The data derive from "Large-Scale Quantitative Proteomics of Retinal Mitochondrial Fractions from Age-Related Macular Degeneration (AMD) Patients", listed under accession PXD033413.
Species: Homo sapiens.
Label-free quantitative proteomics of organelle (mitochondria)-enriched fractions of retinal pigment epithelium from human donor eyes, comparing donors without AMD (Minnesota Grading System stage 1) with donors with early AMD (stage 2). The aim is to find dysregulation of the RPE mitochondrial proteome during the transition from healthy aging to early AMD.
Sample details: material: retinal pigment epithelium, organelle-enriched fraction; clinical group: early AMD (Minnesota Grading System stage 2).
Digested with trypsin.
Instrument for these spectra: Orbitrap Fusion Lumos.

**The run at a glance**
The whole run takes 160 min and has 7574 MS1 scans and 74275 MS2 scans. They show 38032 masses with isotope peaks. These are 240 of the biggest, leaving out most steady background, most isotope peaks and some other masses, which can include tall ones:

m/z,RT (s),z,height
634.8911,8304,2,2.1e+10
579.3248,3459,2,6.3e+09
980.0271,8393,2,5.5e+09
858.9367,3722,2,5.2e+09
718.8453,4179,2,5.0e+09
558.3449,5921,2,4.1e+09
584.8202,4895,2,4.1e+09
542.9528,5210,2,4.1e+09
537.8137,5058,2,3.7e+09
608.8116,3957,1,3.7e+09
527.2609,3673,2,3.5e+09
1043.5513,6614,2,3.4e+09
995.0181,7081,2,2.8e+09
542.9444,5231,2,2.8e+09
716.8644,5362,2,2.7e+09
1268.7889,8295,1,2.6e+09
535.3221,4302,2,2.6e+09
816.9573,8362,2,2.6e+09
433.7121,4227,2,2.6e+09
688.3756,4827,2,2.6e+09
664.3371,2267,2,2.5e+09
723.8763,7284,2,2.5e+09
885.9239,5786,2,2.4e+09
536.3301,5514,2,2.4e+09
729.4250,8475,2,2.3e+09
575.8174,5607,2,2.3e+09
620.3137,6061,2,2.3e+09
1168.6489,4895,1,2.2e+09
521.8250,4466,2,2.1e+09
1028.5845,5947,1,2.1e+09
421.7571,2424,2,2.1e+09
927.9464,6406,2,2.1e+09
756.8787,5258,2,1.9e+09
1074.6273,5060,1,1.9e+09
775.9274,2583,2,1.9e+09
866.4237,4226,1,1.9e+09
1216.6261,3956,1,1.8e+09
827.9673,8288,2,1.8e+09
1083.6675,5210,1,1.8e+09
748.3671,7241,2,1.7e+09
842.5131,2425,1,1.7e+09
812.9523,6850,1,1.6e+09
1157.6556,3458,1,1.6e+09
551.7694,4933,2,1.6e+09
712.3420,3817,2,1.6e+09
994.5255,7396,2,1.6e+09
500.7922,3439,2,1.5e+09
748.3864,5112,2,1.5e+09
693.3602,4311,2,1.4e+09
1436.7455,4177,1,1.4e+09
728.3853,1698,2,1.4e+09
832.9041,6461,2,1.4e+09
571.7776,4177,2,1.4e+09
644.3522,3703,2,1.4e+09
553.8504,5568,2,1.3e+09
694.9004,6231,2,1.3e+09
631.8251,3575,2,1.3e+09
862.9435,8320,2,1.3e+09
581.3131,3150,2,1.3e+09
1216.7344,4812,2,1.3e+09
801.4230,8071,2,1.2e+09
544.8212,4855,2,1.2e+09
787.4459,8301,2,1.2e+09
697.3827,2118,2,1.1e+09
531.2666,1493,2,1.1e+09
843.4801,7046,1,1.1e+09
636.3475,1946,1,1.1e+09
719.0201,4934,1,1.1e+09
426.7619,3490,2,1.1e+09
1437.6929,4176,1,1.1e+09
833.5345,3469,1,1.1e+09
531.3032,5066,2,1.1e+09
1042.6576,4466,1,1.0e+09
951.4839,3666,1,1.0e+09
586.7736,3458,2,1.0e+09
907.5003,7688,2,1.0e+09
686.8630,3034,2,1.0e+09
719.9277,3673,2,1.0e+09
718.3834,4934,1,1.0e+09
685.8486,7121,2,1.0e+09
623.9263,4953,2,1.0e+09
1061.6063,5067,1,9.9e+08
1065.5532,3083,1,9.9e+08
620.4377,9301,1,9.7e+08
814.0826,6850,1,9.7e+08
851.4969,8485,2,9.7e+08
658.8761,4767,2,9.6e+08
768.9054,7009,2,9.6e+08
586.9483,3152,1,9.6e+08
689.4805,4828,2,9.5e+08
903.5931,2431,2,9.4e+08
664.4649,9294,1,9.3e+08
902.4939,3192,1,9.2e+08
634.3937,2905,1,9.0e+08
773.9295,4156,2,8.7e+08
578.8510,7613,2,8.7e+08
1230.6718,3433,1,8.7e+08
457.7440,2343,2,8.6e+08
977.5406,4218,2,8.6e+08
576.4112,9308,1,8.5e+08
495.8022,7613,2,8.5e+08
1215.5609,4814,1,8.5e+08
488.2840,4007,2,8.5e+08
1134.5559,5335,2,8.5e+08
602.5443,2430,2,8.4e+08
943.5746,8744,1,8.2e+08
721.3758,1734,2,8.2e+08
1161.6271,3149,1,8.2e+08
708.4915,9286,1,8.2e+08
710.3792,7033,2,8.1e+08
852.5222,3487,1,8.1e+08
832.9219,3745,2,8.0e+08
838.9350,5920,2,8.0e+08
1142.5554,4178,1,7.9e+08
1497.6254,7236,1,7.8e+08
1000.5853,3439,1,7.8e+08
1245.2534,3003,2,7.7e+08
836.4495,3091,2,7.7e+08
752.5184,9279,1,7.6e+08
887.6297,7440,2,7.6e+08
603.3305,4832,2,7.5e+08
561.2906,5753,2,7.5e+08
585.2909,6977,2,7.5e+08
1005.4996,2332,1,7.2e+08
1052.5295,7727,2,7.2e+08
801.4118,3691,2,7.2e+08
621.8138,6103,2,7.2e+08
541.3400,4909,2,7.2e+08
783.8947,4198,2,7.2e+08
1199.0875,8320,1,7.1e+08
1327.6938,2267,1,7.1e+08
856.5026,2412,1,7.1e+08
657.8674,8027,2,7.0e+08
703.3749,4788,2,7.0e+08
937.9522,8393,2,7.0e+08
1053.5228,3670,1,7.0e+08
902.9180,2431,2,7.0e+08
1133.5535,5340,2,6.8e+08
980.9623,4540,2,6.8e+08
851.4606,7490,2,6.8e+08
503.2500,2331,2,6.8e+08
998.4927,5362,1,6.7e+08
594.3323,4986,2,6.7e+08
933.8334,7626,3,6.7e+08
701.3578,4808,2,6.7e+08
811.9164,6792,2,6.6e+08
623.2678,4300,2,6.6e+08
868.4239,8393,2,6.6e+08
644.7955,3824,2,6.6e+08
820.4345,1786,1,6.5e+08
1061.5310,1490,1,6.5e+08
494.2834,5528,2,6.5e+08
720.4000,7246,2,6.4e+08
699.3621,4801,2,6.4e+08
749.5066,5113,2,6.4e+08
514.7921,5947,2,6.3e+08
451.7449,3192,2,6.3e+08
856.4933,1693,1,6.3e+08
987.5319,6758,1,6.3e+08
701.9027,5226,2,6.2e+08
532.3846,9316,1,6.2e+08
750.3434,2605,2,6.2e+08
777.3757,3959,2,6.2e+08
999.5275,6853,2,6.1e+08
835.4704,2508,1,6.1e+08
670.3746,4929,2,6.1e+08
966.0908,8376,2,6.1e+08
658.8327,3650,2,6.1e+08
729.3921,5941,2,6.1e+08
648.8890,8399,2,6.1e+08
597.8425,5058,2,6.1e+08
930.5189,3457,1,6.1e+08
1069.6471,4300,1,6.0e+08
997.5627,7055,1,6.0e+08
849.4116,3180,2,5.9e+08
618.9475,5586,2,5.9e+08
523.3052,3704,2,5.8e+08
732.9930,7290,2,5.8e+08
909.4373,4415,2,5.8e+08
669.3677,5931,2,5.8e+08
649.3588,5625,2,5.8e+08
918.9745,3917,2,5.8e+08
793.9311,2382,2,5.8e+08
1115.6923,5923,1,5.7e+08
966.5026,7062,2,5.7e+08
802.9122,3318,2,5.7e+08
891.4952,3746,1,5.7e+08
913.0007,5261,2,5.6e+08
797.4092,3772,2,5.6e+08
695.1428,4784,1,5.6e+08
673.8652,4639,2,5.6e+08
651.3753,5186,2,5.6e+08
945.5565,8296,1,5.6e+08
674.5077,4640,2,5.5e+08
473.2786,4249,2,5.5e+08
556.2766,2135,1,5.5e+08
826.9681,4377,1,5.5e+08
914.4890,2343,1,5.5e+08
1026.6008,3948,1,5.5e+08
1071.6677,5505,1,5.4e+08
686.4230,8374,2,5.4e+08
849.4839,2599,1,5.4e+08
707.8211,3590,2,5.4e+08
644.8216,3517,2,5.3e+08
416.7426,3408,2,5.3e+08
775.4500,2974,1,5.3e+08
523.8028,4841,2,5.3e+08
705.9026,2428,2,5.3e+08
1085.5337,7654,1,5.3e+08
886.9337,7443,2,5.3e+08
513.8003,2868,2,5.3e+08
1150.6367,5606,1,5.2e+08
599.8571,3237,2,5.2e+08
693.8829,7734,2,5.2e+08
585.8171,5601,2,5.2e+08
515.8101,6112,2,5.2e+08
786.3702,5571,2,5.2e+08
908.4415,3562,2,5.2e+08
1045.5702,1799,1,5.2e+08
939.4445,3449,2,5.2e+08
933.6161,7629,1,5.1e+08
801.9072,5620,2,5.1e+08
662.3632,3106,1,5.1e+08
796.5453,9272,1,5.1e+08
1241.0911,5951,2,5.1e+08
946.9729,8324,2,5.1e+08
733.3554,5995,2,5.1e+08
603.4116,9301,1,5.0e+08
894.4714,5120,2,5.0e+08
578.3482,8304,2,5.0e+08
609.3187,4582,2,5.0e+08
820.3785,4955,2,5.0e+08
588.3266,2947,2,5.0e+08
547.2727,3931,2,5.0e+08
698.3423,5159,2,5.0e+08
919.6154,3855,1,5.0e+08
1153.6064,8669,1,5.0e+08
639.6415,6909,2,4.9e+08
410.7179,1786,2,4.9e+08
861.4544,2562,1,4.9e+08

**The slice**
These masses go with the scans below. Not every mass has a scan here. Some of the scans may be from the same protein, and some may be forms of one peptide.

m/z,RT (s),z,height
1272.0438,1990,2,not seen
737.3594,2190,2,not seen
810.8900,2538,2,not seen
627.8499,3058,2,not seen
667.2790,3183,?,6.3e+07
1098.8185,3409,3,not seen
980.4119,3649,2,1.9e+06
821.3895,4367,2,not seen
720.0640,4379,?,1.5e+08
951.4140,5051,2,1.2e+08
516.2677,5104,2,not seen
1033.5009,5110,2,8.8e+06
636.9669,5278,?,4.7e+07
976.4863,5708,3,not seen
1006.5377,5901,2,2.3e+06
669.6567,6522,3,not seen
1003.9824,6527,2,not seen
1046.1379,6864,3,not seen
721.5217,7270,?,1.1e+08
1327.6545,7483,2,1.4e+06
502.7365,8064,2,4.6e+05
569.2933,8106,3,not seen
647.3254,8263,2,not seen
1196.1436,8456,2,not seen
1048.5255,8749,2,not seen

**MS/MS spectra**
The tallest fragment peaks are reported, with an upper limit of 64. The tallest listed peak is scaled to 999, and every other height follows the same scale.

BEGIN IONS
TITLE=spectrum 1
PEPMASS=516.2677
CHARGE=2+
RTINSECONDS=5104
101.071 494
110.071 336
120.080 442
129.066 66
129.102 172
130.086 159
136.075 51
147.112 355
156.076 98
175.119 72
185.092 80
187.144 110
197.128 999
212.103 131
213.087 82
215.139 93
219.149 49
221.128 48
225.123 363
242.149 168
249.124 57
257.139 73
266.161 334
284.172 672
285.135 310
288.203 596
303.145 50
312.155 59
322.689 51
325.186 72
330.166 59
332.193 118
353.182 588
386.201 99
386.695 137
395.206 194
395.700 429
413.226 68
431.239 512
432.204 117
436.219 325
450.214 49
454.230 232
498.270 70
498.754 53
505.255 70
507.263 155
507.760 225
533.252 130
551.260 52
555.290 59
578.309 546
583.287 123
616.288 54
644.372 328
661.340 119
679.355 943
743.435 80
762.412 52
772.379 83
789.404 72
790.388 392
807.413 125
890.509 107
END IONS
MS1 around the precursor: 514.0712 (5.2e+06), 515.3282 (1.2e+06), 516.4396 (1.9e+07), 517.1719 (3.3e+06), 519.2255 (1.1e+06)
Candidate peptides:
* (-17.03)-QLQTFFHK, 90%
* (-17.03)-QIQTFFHK, 5%
Source protein: Acyl-coenzyme A thioesterase 1 (ACOT1, Q86TX2) (or a close relative)
Ions assigned, taking the likeliest candidate: 147.112 = y1, 284.172 = y2, 431.239 = y3, 578.309 = y4, 679.355 = y5, 807.413 = y6, 225.123 = b2, 353.182 = b3, 454.230 = b4, 129.102 = y1-H2O, 130.086 = y1-NH3, 266.161 = y2-H2O, 413.226 = y3-H2O, 661.340 = y5-H2O, 789.404 = y6-H2O, 790.388 = y6-NH3, 395.206 = y6-H2O++, 395.700 = y6-NH3++, 436.219 = b4-H2O, 583.287 = b5-H2O, 197.128 = a2, 325.186 = a3, 507.263 = p-H2O++, 507.760 = p-NH3++, 221.128 = int(TF-CO), 242.149 = int(LQ), 249.124 = int(TF), 257.139 = int(FH-CO), 285.135 = int(FH), 432.204 = int(FFH), 533.252 = int(TFFH), 101.071 = immonium Q, 110.071 = immonium H, 120.080 = immonium F

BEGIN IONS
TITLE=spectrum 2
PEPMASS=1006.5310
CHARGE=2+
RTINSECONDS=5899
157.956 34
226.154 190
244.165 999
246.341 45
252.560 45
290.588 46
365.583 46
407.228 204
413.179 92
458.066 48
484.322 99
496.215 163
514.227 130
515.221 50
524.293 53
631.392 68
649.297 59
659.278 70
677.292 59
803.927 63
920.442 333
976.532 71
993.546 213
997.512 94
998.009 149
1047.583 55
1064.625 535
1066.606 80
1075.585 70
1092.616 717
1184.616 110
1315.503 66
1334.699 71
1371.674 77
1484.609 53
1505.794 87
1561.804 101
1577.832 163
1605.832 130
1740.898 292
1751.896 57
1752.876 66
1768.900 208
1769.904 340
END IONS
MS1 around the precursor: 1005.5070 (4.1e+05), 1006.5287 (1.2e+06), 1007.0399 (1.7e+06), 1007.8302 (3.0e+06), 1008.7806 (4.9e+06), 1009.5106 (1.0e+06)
Candidate peptides:
* RTLLFTFNVPGSGNTYPK, 90%
Source protein: PAT complex subunit CCDC47 (CCDC47, Q96A33)
Ions assigned: 244.165 = y2, 407.228 = y3, 920.442 = y9, 484.322 = b4, 631.392 = b5, 993.546 = b8, 1092.616 = b9, 1605.832 = b15, 1768.900 = b16, 226.154 = y2-H2O, 976.532 = b8-NH3, 1075.585 = b9-NH3, 1064.625 = a9, 1577.832 = a15, 1740.898 = a16, 998.009 = p-NH3++, 413.179 = int(PGSGN), 514.227 = int(PGSGNT), 1769.904 = b16 isotope

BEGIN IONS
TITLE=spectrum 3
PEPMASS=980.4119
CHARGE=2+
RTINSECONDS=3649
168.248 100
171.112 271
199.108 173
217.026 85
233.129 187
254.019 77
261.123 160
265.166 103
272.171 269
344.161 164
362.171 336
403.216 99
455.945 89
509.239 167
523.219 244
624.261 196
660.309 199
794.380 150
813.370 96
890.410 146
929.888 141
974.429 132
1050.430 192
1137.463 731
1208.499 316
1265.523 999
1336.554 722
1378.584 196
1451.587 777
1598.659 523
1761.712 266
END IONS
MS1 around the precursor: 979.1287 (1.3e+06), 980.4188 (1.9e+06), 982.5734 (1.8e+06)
Candidate peptides:
* TPYFDAGASC(+57.02)TEQEMPR, 99%
Source protein: Nectin-2 (NECTIN2, Q92692)
Ions assigned: 272.171 = y2, 403.216 = y3, 660.309 = y5, 890.410 = y7, 1050.430 = y8, 1137.463 = y9, 1208.499 = y10, 1265.523 = y11, 1336.554 = y12, 1451.587 = y13, 1598.659 = y14, 1761.712 = y15, 929.888 = y16++, 199.108 = b2, 362.171 = b3, 509.239 = b4, 624.261 = b5, 344.161 = b3-H2O, 171.112 = a2, 233.129 = int(PY-CO), 261.123 = int(PY), 523.219 = int(PYFD)

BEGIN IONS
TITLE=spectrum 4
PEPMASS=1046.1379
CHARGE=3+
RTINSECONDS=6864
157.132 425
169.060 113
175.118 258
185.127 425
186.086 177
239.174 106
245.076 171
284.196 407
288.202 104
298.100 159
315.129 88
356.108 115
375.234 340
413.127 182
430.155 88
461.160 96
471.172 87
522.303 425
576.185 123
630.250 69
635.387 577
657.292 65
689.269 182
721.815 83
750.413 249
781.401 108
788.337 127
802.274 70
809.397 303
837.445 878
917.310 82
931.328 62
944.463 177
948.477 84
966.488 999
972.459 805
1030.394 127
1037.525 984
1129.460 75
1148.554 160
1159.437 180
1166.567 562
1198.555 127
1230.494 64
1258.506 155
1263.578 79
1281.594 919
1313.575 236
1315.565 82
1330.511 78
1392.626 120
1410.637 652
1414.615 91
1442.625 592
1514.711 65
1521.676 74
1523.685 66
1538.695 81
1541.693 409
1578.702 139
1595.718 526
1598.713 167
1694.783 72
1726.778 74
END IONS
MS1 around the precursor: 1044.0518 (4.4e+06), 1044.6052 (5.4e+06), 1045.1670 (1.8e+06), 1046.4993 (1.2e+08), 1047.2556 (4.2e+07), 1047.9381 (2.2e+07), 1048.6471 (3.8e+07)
Candidate peptides:
* ALVLDC(+57.02)HYPEDEVGQEDEAESDIFSIR, 99%
Source protein: Complement component 1 Q subcomponent-binding protein, mitochondrial (C1QBP, Q07021)
Ions assigned: 175.118 = y1, 288.202 = y2, 375.234 = y3, 522.303 = y4, 635.387 = y5, 750.413 = y6, 837.445 = y7, 966.488 = y8, 1037.525 = y9, 1166.567 = y10, 1281.594 = y11, 1410.637 = y12, 1538.695 = y13, 1595.718 = y14, 1694.783 = y15, 185.127 = b2, 284.196 = b3, 809.397 = b7, 972.459 = b8, 1198.555 = b10, 1313.575 = b11, 657.292 = b11++, 1442.625 = b12, 721.815 = b12++, 1541.693 = b13, 1598.713 = b14, 1726.778 = b15, 948.477 = y8-H2O, 1148.554 = y10-H2O, 1263.578 = y11-H2O, 1392.626 = y12-H2O, 1521.676 = y13-NH3, 1578.702 = y14-NH3, 1523.685 = b13-H2O, 157.132 = a2, 781.401 = a7, 944.463 = a8, 186.086 = int(GQ), 245.076 = int(ED), 315.129 = int(GQE), 430.155 = int(GQED), 461.160 = int(C(+57.02)HY), 471.172 = int(PEDE), 576.185 = int(DC(+57.02)HY)

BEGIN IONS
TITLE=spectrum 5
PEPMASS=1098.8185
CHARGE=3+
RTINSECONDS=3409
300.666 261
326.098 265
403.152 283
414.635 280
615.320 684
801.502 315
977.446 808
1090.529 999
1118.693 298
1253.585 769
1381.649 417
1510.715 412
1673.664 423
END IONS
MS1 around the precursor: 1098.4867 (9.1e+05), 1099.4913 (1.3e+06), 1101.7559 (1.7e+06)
Candidate peptides:
* MTTAC(+57.02)SPHNPQC(+57.02)TADLGAQYITC(+57.02)TPHYAK, 60%
Source protein: Renalase (RNLS, Q5VYX0), if the peptide is right
Ions assigned: 615.320 = y5, 977.446 = y8, 1090.529 = y9, 1253.585 = y10, 1381.649 = y11

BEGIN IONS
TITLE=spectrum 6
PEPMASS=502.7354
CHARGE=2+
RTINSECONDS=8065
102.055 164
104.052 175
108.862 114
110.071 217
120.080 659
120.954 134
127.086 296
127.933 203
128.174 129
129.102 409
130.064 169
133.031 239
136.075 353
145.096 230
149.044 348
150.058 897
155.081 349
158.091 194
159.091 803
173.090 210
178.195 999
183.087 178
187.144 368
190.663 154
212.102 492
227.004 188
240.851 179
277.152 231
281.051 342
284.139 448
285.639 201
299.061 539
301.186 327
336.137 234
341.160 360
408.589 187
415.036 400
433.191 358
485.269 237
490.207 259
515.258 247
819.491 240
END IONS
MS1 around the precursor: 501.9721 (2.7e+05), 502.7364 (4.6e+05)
Candidate peptides:
* ATGVWGPWM, 99%
Source protein: Arylsulfatase B (ARSB, P15848)
Ions assigned: 150.058 = y1, 336.137 = y2, 433.191 = y3, 490.207 = y4, 173.090 = b2, 515.258 = b5, 155.081 = b2-H2O, 212.102 = b3-H2O, 145.096 = a2, 341.160 = int(WGP), 104.052 = immonium M, 159.091 = immonium W

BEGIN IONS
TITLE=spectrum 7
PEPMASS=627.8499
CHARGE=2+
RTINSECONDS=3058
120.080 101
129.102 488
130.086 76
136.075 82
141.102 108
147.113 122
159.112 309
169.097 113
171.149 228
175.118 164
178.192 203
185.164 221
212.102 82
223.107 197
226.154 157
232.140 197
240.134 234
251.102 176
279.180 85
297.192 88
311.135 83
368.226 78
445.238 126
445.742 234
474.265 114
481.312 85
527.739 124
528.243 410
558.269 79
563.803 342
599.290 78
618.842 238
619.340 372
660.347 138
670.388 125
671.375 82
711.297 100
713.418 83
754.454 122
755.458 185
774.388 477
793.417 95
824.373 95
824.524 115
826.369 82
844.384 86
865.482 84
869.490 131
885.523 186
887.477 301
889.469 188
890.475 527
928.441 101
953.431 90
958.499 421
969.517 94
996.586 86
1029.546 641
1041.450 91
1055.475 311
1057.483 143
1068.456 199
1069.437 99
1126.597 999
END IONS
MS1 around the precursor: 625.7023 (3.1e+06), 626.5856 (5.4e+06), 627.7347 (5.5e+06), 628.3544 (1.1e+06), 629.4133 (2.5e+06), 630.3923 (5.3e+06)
Candidate peptides:
* KPAAINWIEGR, 99%
Source protein: 3-hydroxy-3-methylglutaryl-coenzyme A reductase (HMGCR, P04035)
Ions assigned: 175.118 = y1, 232.140 = y2, 474.265 = y4, 660.347 = y5, 774.388 = y6, 887.477 = y7, 958.499 = y8, 1029.546 = y9, 1126.597 = y10, 563.803 = y10++, 226.154 = b2, 297.192 = b3, 368.226 = b4, 481.312 = b5, 279.180 = b3-H2O, 618.842 = p-H2O++, 619.340 = p-NH3++, 240.134 = int(PAA)

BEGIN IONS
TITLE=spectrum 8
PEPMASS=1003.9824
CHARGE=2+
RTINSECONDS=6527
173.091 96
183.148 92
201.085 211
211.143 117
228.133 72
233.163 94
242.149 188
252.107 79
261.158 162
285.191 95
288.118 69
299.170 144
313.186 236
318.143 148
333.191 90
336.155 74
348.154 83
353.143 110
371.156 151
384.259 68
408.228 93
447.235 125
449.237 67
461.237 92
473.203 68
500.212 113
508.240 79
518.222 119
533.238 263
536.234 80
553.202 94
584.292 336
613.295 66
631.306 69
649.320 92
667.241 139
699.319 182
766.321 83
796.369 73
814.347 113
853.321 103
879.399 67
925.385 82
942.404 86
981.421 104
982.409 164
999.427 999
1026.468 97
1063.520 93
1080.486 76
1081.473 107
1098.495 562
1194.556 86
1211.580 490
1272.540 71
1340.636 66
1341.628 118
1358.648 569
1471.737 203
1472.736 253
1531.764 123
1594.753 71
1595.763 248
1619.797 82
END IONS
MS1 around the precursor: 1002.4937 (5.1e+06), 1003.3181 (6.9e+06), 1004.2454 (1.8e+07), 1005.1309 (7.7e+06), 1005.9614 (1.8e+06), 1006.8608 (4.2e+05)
Candidate peptides:
* AESTFLFLVGQDDHNWK, 99%
Source protein: Acyl-coenzyme A thioesterase 1 (ACOT1, Q86TX2) (or a close relative)
Ions assigned: 333.191 = y2, 447.235 = y3, 584.292 = y4, 699.319 = y5, 814.347 = y6, 942.404 = y7, 999.427 = y8, 500.212 = y8++, 1098.495 = y9, 1211.580 = y10, 1358.648 = y11, 1471.737 = y12, 201.085 = b2, 288.118 = b3, 536.234 = b5, 649.320 = b6, 925.385 = y7-NH3, 981.421 = y8-H2O, 1080.486 = y9-H2O, 1081.473 = y9-NH3, 1194.556 = y10-NH3, 1340.636 = y11-H2O, 1341.628 = y11-NH3, 371.156 = b4-H2O, 518.222 = b5-H2O, 631.306 = b6-H2O, 173.091 = a2, 508.240 = a5, 233.163 = int(FL-CO), 252.107 = int(HN), 261.158 = int(FL), 318.143 = int(STF-H2O), 336.155 = int(STF), 408.228 = int(FLF), 449.237 = int(STFL), 1472.736 = y12 isotope

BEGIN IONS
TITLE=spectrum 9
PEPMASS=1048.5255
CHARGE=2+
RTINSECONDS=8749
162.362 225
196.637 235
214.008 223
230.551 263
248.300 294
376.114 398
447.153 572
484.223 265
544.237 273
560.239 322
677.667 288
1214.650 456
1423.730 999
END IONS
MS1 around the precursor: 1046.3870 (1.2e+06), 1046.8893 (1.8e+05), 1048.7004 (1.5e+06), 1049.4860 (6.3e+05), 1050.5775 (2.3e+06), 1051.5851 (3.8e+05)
Candidate peptides:
* DMEALLPLMNMVIYSIDK, 60%
Source protein: PAT complex subunit CCDC47 (CCDC47, Q96A33), if the peptide is right
Ions assigned: 1423.730 = y12, 376.114 = b3, 447.153 = b4, 560.239 = b5

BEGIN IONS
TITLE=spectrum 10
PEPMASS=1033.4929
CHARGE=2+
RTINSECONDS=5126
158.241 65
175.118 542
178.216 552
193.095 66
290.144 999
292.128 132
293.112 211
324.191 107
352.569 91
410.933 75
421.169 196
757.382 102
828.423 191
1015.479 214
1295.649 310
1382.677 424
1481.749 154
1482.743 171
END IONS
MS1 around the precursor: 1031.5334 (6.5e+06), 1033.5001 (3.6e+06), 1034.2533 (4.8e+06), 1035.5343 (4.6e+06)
Candidate peptides:
* AGYEYVSPEQLAGFDKYK selected as M+1, 90%
Source protein: Ethanolaminephosphotransferase 1 (SELENOI, Q9C0D9)
Ions assigned: 757.382 = y6, 828.423 = y7, 1295.649 = y11, 1382.677 = y12, 1481.749 = y13, 292.128 = b3, 421.169 = b4, 1482.743 = y13 isotope

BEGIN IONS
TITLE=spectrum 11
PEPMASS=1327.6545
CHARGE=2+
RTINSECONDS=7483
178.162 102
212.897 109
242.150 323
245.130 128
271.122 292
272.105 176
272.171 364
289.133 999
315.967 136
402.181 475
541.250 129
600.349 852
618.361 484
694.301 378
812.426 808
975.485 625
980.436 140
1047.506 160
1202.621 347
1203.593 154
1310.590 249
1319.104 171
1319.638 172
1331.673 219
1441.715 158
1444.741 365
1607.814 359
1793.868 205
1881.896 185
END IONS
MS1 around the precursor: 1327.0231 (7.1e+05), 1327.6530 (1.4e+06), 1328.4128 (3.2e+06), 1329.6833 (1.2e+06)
Candidate peptides:
* LQC(+57.02)KPFSWYLENIYPDSQIPR, 99%
Source protein: Polypeptide N-acetylgalactosaminyltransferase 1 (GALNT1, Q10472)
Ions assigned: 272.171 = y2, 600.349 = y5, 812.426 = y7, 975.485 = y8, 1202.621 = y10, 1331.673 = y11, 1444.741 = y12, 1607.814 = y13, 1793.868 = y14, 242.150 = b2, 402.181 = b3, 1047.506 = b8, 245.130 = int(PF), 289.133 = int(C(+57.02)K)

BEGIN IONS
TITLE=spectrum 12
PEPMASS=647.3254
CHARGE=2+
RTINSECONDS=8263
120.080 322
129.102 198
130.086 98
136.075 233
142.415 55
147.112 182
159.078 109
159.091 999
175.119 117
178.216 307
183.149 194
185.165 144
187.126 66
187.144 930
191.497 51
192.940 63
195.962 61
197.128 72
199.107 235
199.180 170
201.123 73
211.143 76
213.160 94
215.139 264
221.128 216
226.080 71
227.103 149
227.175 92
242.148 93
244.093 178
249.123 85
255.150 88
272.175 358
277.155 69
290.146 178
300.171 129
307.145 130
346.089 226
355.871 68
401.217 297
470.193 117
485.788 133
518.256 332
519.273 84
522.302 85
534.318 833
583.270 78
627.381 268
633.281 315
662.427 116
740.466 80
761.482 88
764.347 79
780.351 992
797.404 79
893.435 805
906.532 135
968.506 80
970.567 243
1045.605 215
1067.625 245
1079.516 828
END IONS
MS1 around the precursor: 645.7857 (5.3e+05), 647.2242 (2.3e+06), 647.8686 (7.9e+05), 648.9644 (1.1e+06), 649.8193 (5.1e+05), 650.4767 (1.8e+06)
Candidate peptides:
* TLWLFDIDRD, 99%
Source protein: Arylsulfatase B (ARSB, P15848)
Ions assigned: 290.146 = y2, 518.256 = y4, 633.281 = y5, 780.351 = y6, 893.435 = y7, 1079.516 = y8, 215.139 = b2, 401.217 = b3, 197.128 = b2-H2O, 187.144 = a2, 272.175 = int(LW-CO), 300.171 = int(LW), 120.080 = immonium F, 159.091 = immonium W

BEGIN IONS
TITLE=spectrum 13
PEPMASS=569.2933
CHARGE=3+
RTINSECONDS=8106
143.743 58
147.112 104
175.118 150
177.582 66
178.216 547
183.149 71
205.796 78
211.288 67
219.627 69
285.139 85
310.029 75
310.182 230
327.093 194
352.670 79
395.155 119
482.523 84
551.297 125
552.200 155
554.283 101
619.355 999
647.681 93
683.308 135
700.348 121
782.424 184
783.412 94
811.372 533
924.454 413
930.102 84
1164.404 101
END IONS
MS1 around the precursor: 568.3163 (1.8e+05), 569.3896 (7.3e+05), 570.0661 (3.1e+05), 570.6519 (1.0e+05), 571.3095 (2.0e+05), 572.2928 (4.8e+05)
Candidate peptides:
* (-17.03)-QLSSHFQIYPFSLR, 90%
Source protein: Ethanolaminephosphotransferase 1 (SELENOI, Q9C0D9)
Ions assigned: 175.118 = y1, 619.355 = y5, 310.182 = y5++, 782.424 = y6, 683.308 = b6, 811.372 = b7, 924.454 = b8

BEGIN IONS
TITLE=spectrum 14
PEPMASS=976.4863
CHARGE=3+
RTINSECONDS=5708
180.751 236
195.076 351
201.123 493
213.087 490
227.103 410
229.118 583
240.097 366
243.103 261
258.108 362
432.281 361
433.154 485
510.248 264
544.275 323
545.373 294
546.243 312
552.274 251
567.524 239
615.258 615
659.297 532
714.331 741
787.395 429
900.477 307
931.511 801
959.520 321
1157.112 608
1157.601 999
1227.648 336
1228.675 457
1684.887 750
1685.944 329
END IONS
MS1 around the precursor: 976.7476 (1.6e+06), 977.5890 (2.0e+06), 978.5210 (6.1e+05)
Candidate peptides:
* VEEQEPELTSTPNFVVEVIKN(-17.03)DDGKK, 35%
Source protein: Complement component 1 Q subcomponent-binding protein, mitochondrial (C1QBP, Q07021), if the peptide is right
Ions assigned: 659.297 = y6, 787.395 = y7, 900.477 = y8, 1227.648 = y11, 1684.887 = y15, 1157.112 = y21++, 229.118 = b2, 615.258 = b5, 544.275 = y5-H2O, 201.123 = a2

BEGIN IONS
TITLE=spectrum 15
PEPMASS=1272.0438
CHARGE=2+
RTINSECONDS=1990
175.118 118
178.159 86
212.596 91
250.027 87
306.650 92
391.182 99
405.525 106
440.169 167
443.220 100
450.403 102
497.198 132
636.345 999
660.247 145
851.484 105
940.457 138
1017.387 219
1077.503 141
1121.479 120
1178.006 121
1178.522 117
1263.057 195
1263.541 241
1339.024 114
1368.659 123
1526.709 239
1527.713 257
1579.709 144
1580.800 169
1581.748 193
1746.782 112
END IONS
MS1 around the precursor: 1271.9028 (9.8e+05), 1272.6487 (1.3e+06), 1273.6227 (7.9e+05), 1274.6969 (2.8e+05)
Candidate peptides:
* GMGGHGYGGAGDASSGFHGGHFVHMR, 90%
Source protein: Heterogeneous nuclear ribonucleoprotein H3 (HNRNPH3, P31942)
Ions assigned: 175.118 = y1, 443.220 = y3, 940.457 = y8, 1077.503 = y9, 1368.659 = y12, 1526.709 = y14, 1178.006 = y24++, 440.169 = b5, 497.198 = b6, 660.247 = b7, 1017.387 = b12, 1263.057 = p-H2O++, 1263.541 = p-NH3++, 1527.713 = y14 isotope

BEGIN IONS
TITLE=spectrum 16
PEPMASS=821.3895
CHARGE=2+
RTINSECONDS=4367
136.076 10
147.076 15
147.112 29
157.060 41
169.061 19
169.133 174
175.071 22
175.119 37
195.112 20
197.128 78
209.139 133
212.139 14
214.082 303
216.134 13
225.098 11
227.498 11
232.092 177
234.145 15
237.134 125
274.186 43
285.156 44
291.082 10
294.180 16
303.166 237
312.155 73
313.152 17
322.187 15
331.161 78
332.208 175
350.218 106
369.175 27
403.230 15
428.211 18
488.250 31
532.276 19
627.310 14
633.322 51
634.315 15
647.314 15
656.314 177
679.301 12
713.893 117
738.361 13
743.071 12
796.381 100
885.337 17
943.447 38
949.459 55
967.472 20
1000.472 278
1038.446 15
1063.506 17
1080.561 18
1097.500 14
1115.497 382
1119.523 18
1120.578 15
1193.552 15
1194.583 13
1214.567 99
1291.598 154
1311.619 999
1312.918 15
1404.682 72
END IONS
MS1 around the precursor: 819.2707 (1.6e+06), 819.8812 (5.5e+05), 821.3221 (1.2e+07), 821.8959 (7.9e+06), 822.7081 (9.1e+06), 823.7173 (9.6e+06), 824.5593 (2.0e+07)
Candidate peptides:
* SSGVPVDGFYTEEVR, 99%
Source protein: Cancer-related nucleoside-triphosphatase (NTPCR, Q9BSD7)
Ions assigned: 175.119 = y1, 274.186 = y2, 403.230 = y3, 532.276 = y4, 633.322 = y5, 796.381 = y6, 943.447 = y7, 1000.472 = y8, 1115.497 = y9, 1214.567 = y10, 1311.619 = y11, 656.314 = y11++, 175.071 = b2, 232.092 = b3, 331.161 = b4, 428.211 = b5, 647.314 = y11-H2O++, 157.060 = b2-H2O, 214.082 = b3-H2O, 313.152 = b4-H2O, 147.076 = a2, 303.166 = a4, 169.133 = int(VP-CO), 197.128 = int(VP), 312.155 = int(PVD), 369.175 = int(PVDG), 136.076 = immonium Y

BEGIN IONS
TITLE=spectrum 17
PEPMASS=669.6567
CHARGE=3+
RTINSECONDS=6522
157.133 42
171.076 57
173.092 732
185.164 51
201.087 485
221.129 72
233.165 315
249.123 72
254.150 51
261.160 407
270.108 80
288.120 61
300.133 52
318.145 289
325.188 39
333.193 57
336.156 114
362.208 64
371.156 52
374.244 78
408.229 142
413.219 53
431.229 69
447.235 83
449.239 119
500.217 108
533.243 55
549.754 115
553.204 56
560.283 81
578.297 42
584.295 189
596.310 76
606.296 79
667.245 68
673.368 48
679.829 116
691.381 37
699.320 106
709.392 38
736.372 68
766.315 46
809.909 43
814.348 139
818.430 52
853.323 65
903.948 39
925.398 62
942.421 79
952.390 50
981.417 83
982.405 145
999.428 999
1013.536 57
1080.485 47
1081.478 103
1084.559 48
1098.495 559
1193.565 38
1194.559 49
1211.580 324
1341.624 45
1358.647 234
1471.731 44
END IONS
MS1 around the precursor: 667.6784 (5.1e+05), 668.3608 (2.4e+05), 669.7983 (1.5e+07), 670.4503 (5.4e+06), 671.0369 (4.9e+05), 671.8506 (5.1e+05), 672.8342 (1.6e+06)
The same neutral mass as scan 8, at another charge and at about the same time. Shared peaks include that scan's y5, y6, y8, y8++, y9, y10, y11 and y12.
Candidate peptides:
* AESTFLFLVGQDDHNWK, 99%
Source protein: Acyl-coenzyme A thioesterase 1 (ACOT1, Q86TX2) (or a close relative)
Ions assigned: 333.193 = y2, 447.235 = y3, 584.295 = y4, 699.320 = y5, 814.348 = y6, 999.428 = y8, 500.217 = y8++, 1098.495 = y9, 549.754 = y9++, 1211.580 = y10, 606.296 = y10++, 1358.647 = y11, 679.829 = y11++, 1471.731 = y12, 736.372 = y12++, 809.909 = y13++, 903.948 = y15++, 201.087 = b2, 288.120 = b3, 981.417 = y8-H2O, 982.405 = y8-NH3, 1080.485 = y9-H2O, 1081.478 = y9-NH3, 1193.565 = y10-H2O, 1194.559 = y10-NH3, 1341.624 = y11-NH3, 270.108 = b3-H2O, 371.156 = b4-H2O, 173.092 = a2, 221.129 = int(TF-CO), 233.165 = int(FL-CO), 249.123 = int(TF), 261.160 = int(FL), 318.145 = int(STF-H2O), 336.156 = int(STF), 362.208 = int(TFL), 374.244 = int(LFL), 408.229 = int(FLF), 449.239 = int(STFL)

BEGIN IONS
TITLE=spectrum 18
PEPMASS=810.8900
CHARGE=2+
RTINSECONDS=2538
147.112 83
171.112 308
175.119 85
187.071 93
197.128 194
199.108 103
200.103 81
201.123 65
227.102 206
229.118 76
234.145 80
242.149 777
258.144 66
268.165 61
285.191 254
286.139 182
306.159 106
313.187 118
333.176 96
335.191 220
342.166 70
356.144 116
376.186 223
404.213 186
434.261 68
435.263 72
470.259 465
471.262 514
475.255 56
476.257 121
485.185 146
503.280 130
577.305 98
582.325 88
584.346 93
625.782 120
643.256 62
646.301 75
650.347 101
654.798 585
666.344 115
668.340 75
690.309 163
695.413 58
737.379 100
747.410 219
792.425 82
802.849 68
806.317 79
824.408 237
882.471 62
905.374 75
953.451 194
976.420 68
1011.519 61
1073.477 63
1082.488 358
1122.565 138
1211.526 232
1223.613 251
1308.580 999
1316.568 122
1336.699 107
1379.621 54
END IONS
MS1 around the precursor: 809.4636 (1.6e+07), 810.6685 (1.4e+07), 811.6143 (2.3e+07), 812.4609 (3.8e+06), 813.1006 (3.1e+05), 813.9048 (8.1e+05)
Candidate peptides:
* LGAAPEEESAYVAGEK, 99%
Source protein: NSFL1 cofactor p47 (NSFL1C, Q9UNZ2)
Ions assigned: 147.112 = y1, 333.176 = y3, 404.213 = y4, 503.280 = y5, 666.344 = y6, 737.379 = y7, 824.408 = y8, 953.451 = y9, 1082.488 = y10, 1211.526 = y11, 1308.580 = y12, 654.798 = y12++, 1379.621 = y13, 690.309 = y13++, 171.112 = b2, 242.149 = b3, 313.187 = b4, 258.144 = y2-H2O, 285.191 = a4, 187.071 = int(GE), 199.108 = int(PE-CO), 200.103 = int(GAA), 227.102 = int(PE), 356.144 = int(PEE), 485.185 = int(PEEE), 643.256 = int(PEEESA)

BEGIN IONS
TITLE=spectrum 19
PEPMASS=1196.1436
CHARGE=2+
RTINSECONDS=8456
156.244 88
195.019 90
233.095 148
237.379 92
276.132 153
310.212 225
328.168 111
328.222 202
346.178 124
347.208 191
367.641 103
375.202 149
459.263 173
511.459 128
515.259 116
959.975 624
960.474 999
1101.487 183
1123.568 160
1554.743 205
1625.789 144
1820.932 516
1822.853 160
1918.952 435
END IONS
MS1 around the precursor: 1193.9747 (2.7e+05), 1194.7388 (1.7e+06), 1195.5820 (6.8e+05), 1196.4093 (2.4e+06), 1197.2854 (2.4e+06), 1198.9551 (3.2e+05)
Candidate peptides: none found

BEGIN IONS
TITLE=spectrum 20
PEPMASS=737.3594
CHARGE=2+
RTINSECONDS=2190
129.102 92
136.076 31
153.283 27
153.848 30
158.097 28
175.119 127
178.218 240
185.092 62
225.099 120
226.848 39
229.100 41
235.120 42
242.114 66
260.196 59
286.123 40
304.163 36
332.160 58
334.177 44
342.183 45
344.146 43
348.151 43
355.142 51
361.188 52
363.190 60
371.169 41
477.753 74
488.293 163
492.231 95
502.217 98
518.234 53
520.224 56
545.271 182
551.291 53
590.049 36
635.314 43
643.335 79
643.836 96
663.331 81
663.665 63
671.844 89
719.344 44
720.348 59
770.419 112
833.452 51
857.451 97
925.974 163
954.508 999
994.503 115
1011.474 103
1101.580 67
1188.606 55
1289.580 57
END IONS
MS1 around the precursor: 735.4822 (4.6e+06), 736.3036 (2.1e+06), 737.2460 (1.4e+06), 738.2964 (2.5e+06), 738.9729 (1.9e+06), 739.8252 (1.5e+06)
Candidate peptides:
* MGPSFPSPKPGSER, 99%
Source protein: Nectin-2 (NECTIN2, Q92692)
Ions assigned: 175.119 = y1, 304.163 = y2, 545.271 = y5, 770.419 = y7, 857.451 = y8, 954.508 = y9, 477.753 = y9++, 1101.580 = y10, 551.291 = y10++, 1188.606 = y11, 643.335 = y12++, 671.844 = y13++, 286.123 = b3, 520.224 = b5, 663.331 = y13-NH3++, 355.142 = b4-H2O, 502.217 = b5-H2O, 492.231 = a5, 185.092 = int(PS), 242.114 = int(GPS), 332.160 = int(PSF), 643.836 = y12++ isotope
Another precursor seems to contribute: SVFMSSTTSASGTGR (2+, m/z 738.34): 334.177 = b3, 635.314 = y7, 1011.474 = y11, 1289.580 = y13

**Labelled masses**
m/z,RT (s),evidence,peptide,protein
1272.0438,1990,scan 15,GMGGHGYGGAGDASSGFHGGHFVHMR,HNRNPH3
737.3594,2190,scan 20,MGPSFPSPKPGSER,NECTIN2
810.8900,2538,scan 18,LGAAPEEESAYVAGEK,NSFL1C
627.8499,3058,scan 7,KPAAINWIEGR,HMGCR
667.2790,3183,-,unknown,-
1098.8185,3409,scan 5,MTTAC(+57.02)SPHNPQC(+57.02)TADLGAQYITC(+57.02)TPHYAK (uncertain),"RNLS, if the peptide is right"
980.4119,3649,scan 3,TPYFDAGASC(+57.02)TEQEMPR,NECTIN2
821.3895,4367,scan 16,SSGVPVDGFYTEEVR,NTPCR
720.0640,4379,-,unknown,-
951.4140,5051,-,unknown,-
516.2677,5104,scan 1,(-17.03)-QLQTFFHK,ACOT1 (or a close relative)
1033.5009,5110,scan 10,AGYEYVSPEQLAGFDKYK selected as M+1,SELENOI
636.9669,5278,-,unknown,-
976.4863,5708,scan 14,VEEQEPELTSTPNFVVEVIKN(-17.03)DDGKK (only a guess),"C1QBP, if the peptide is right"
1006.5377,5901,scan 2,RTLLFTFNVPGSGNTYPK,CCDC47
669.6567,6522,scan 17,AESTFLFLVGQDDHNWK,ACOT1 (or a close relative)
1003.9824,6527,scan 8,AESTFLFLVGQDDHNWK,ACOT1 (or a close relative)
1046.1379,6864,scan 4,ALVLDC(+57.02)HYPEDEVGQEDEAESDIFSIR,C1QBP
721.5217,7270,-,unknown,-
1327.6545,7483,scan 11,LQC(+57.02)KPFSWYLENIYPDSQIPR,GALNT1
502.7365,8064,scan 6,ATGVWGPWM,ARSB
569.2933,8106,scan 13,(-17.03)-QLSSHFQIYPFSLR,SELENOI
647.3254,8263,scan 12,TLWLFDIDRD,ARSB
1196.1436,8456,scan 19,unknown,-
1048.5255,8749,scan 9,DMEALLPLMNMVIYSIDK (uncertain),"CCDC47, if the peptide is right"

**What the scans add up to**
- Scans 1, 8 and 17: 2 peptides of Acyl-coenzyme A thioesterase 1 (ACOT1, Q86TX2). These scans cover residues 314-330 and 401-408 of its 421 residues. Each could also come from a close relative.
- Scans 3 and 20: 2 peptides of Nectin-2 (NECTIN2, Q92692). These scans cover residues 89-102 and 437-453 of its 538 residues.
- Scans 6 and 12: 2 peptides of Arylsulfatase B (ARSB, P15848). These scans cover residues 471-480 and 525-533 of its 533 residues.
- Scans 10 and 13: 2 peptides of Ethanolaminephosphotransferase 1 (SELENOI, Q9C0D9). These scans cover residues 2-19 and 368-381 of its 397 residues.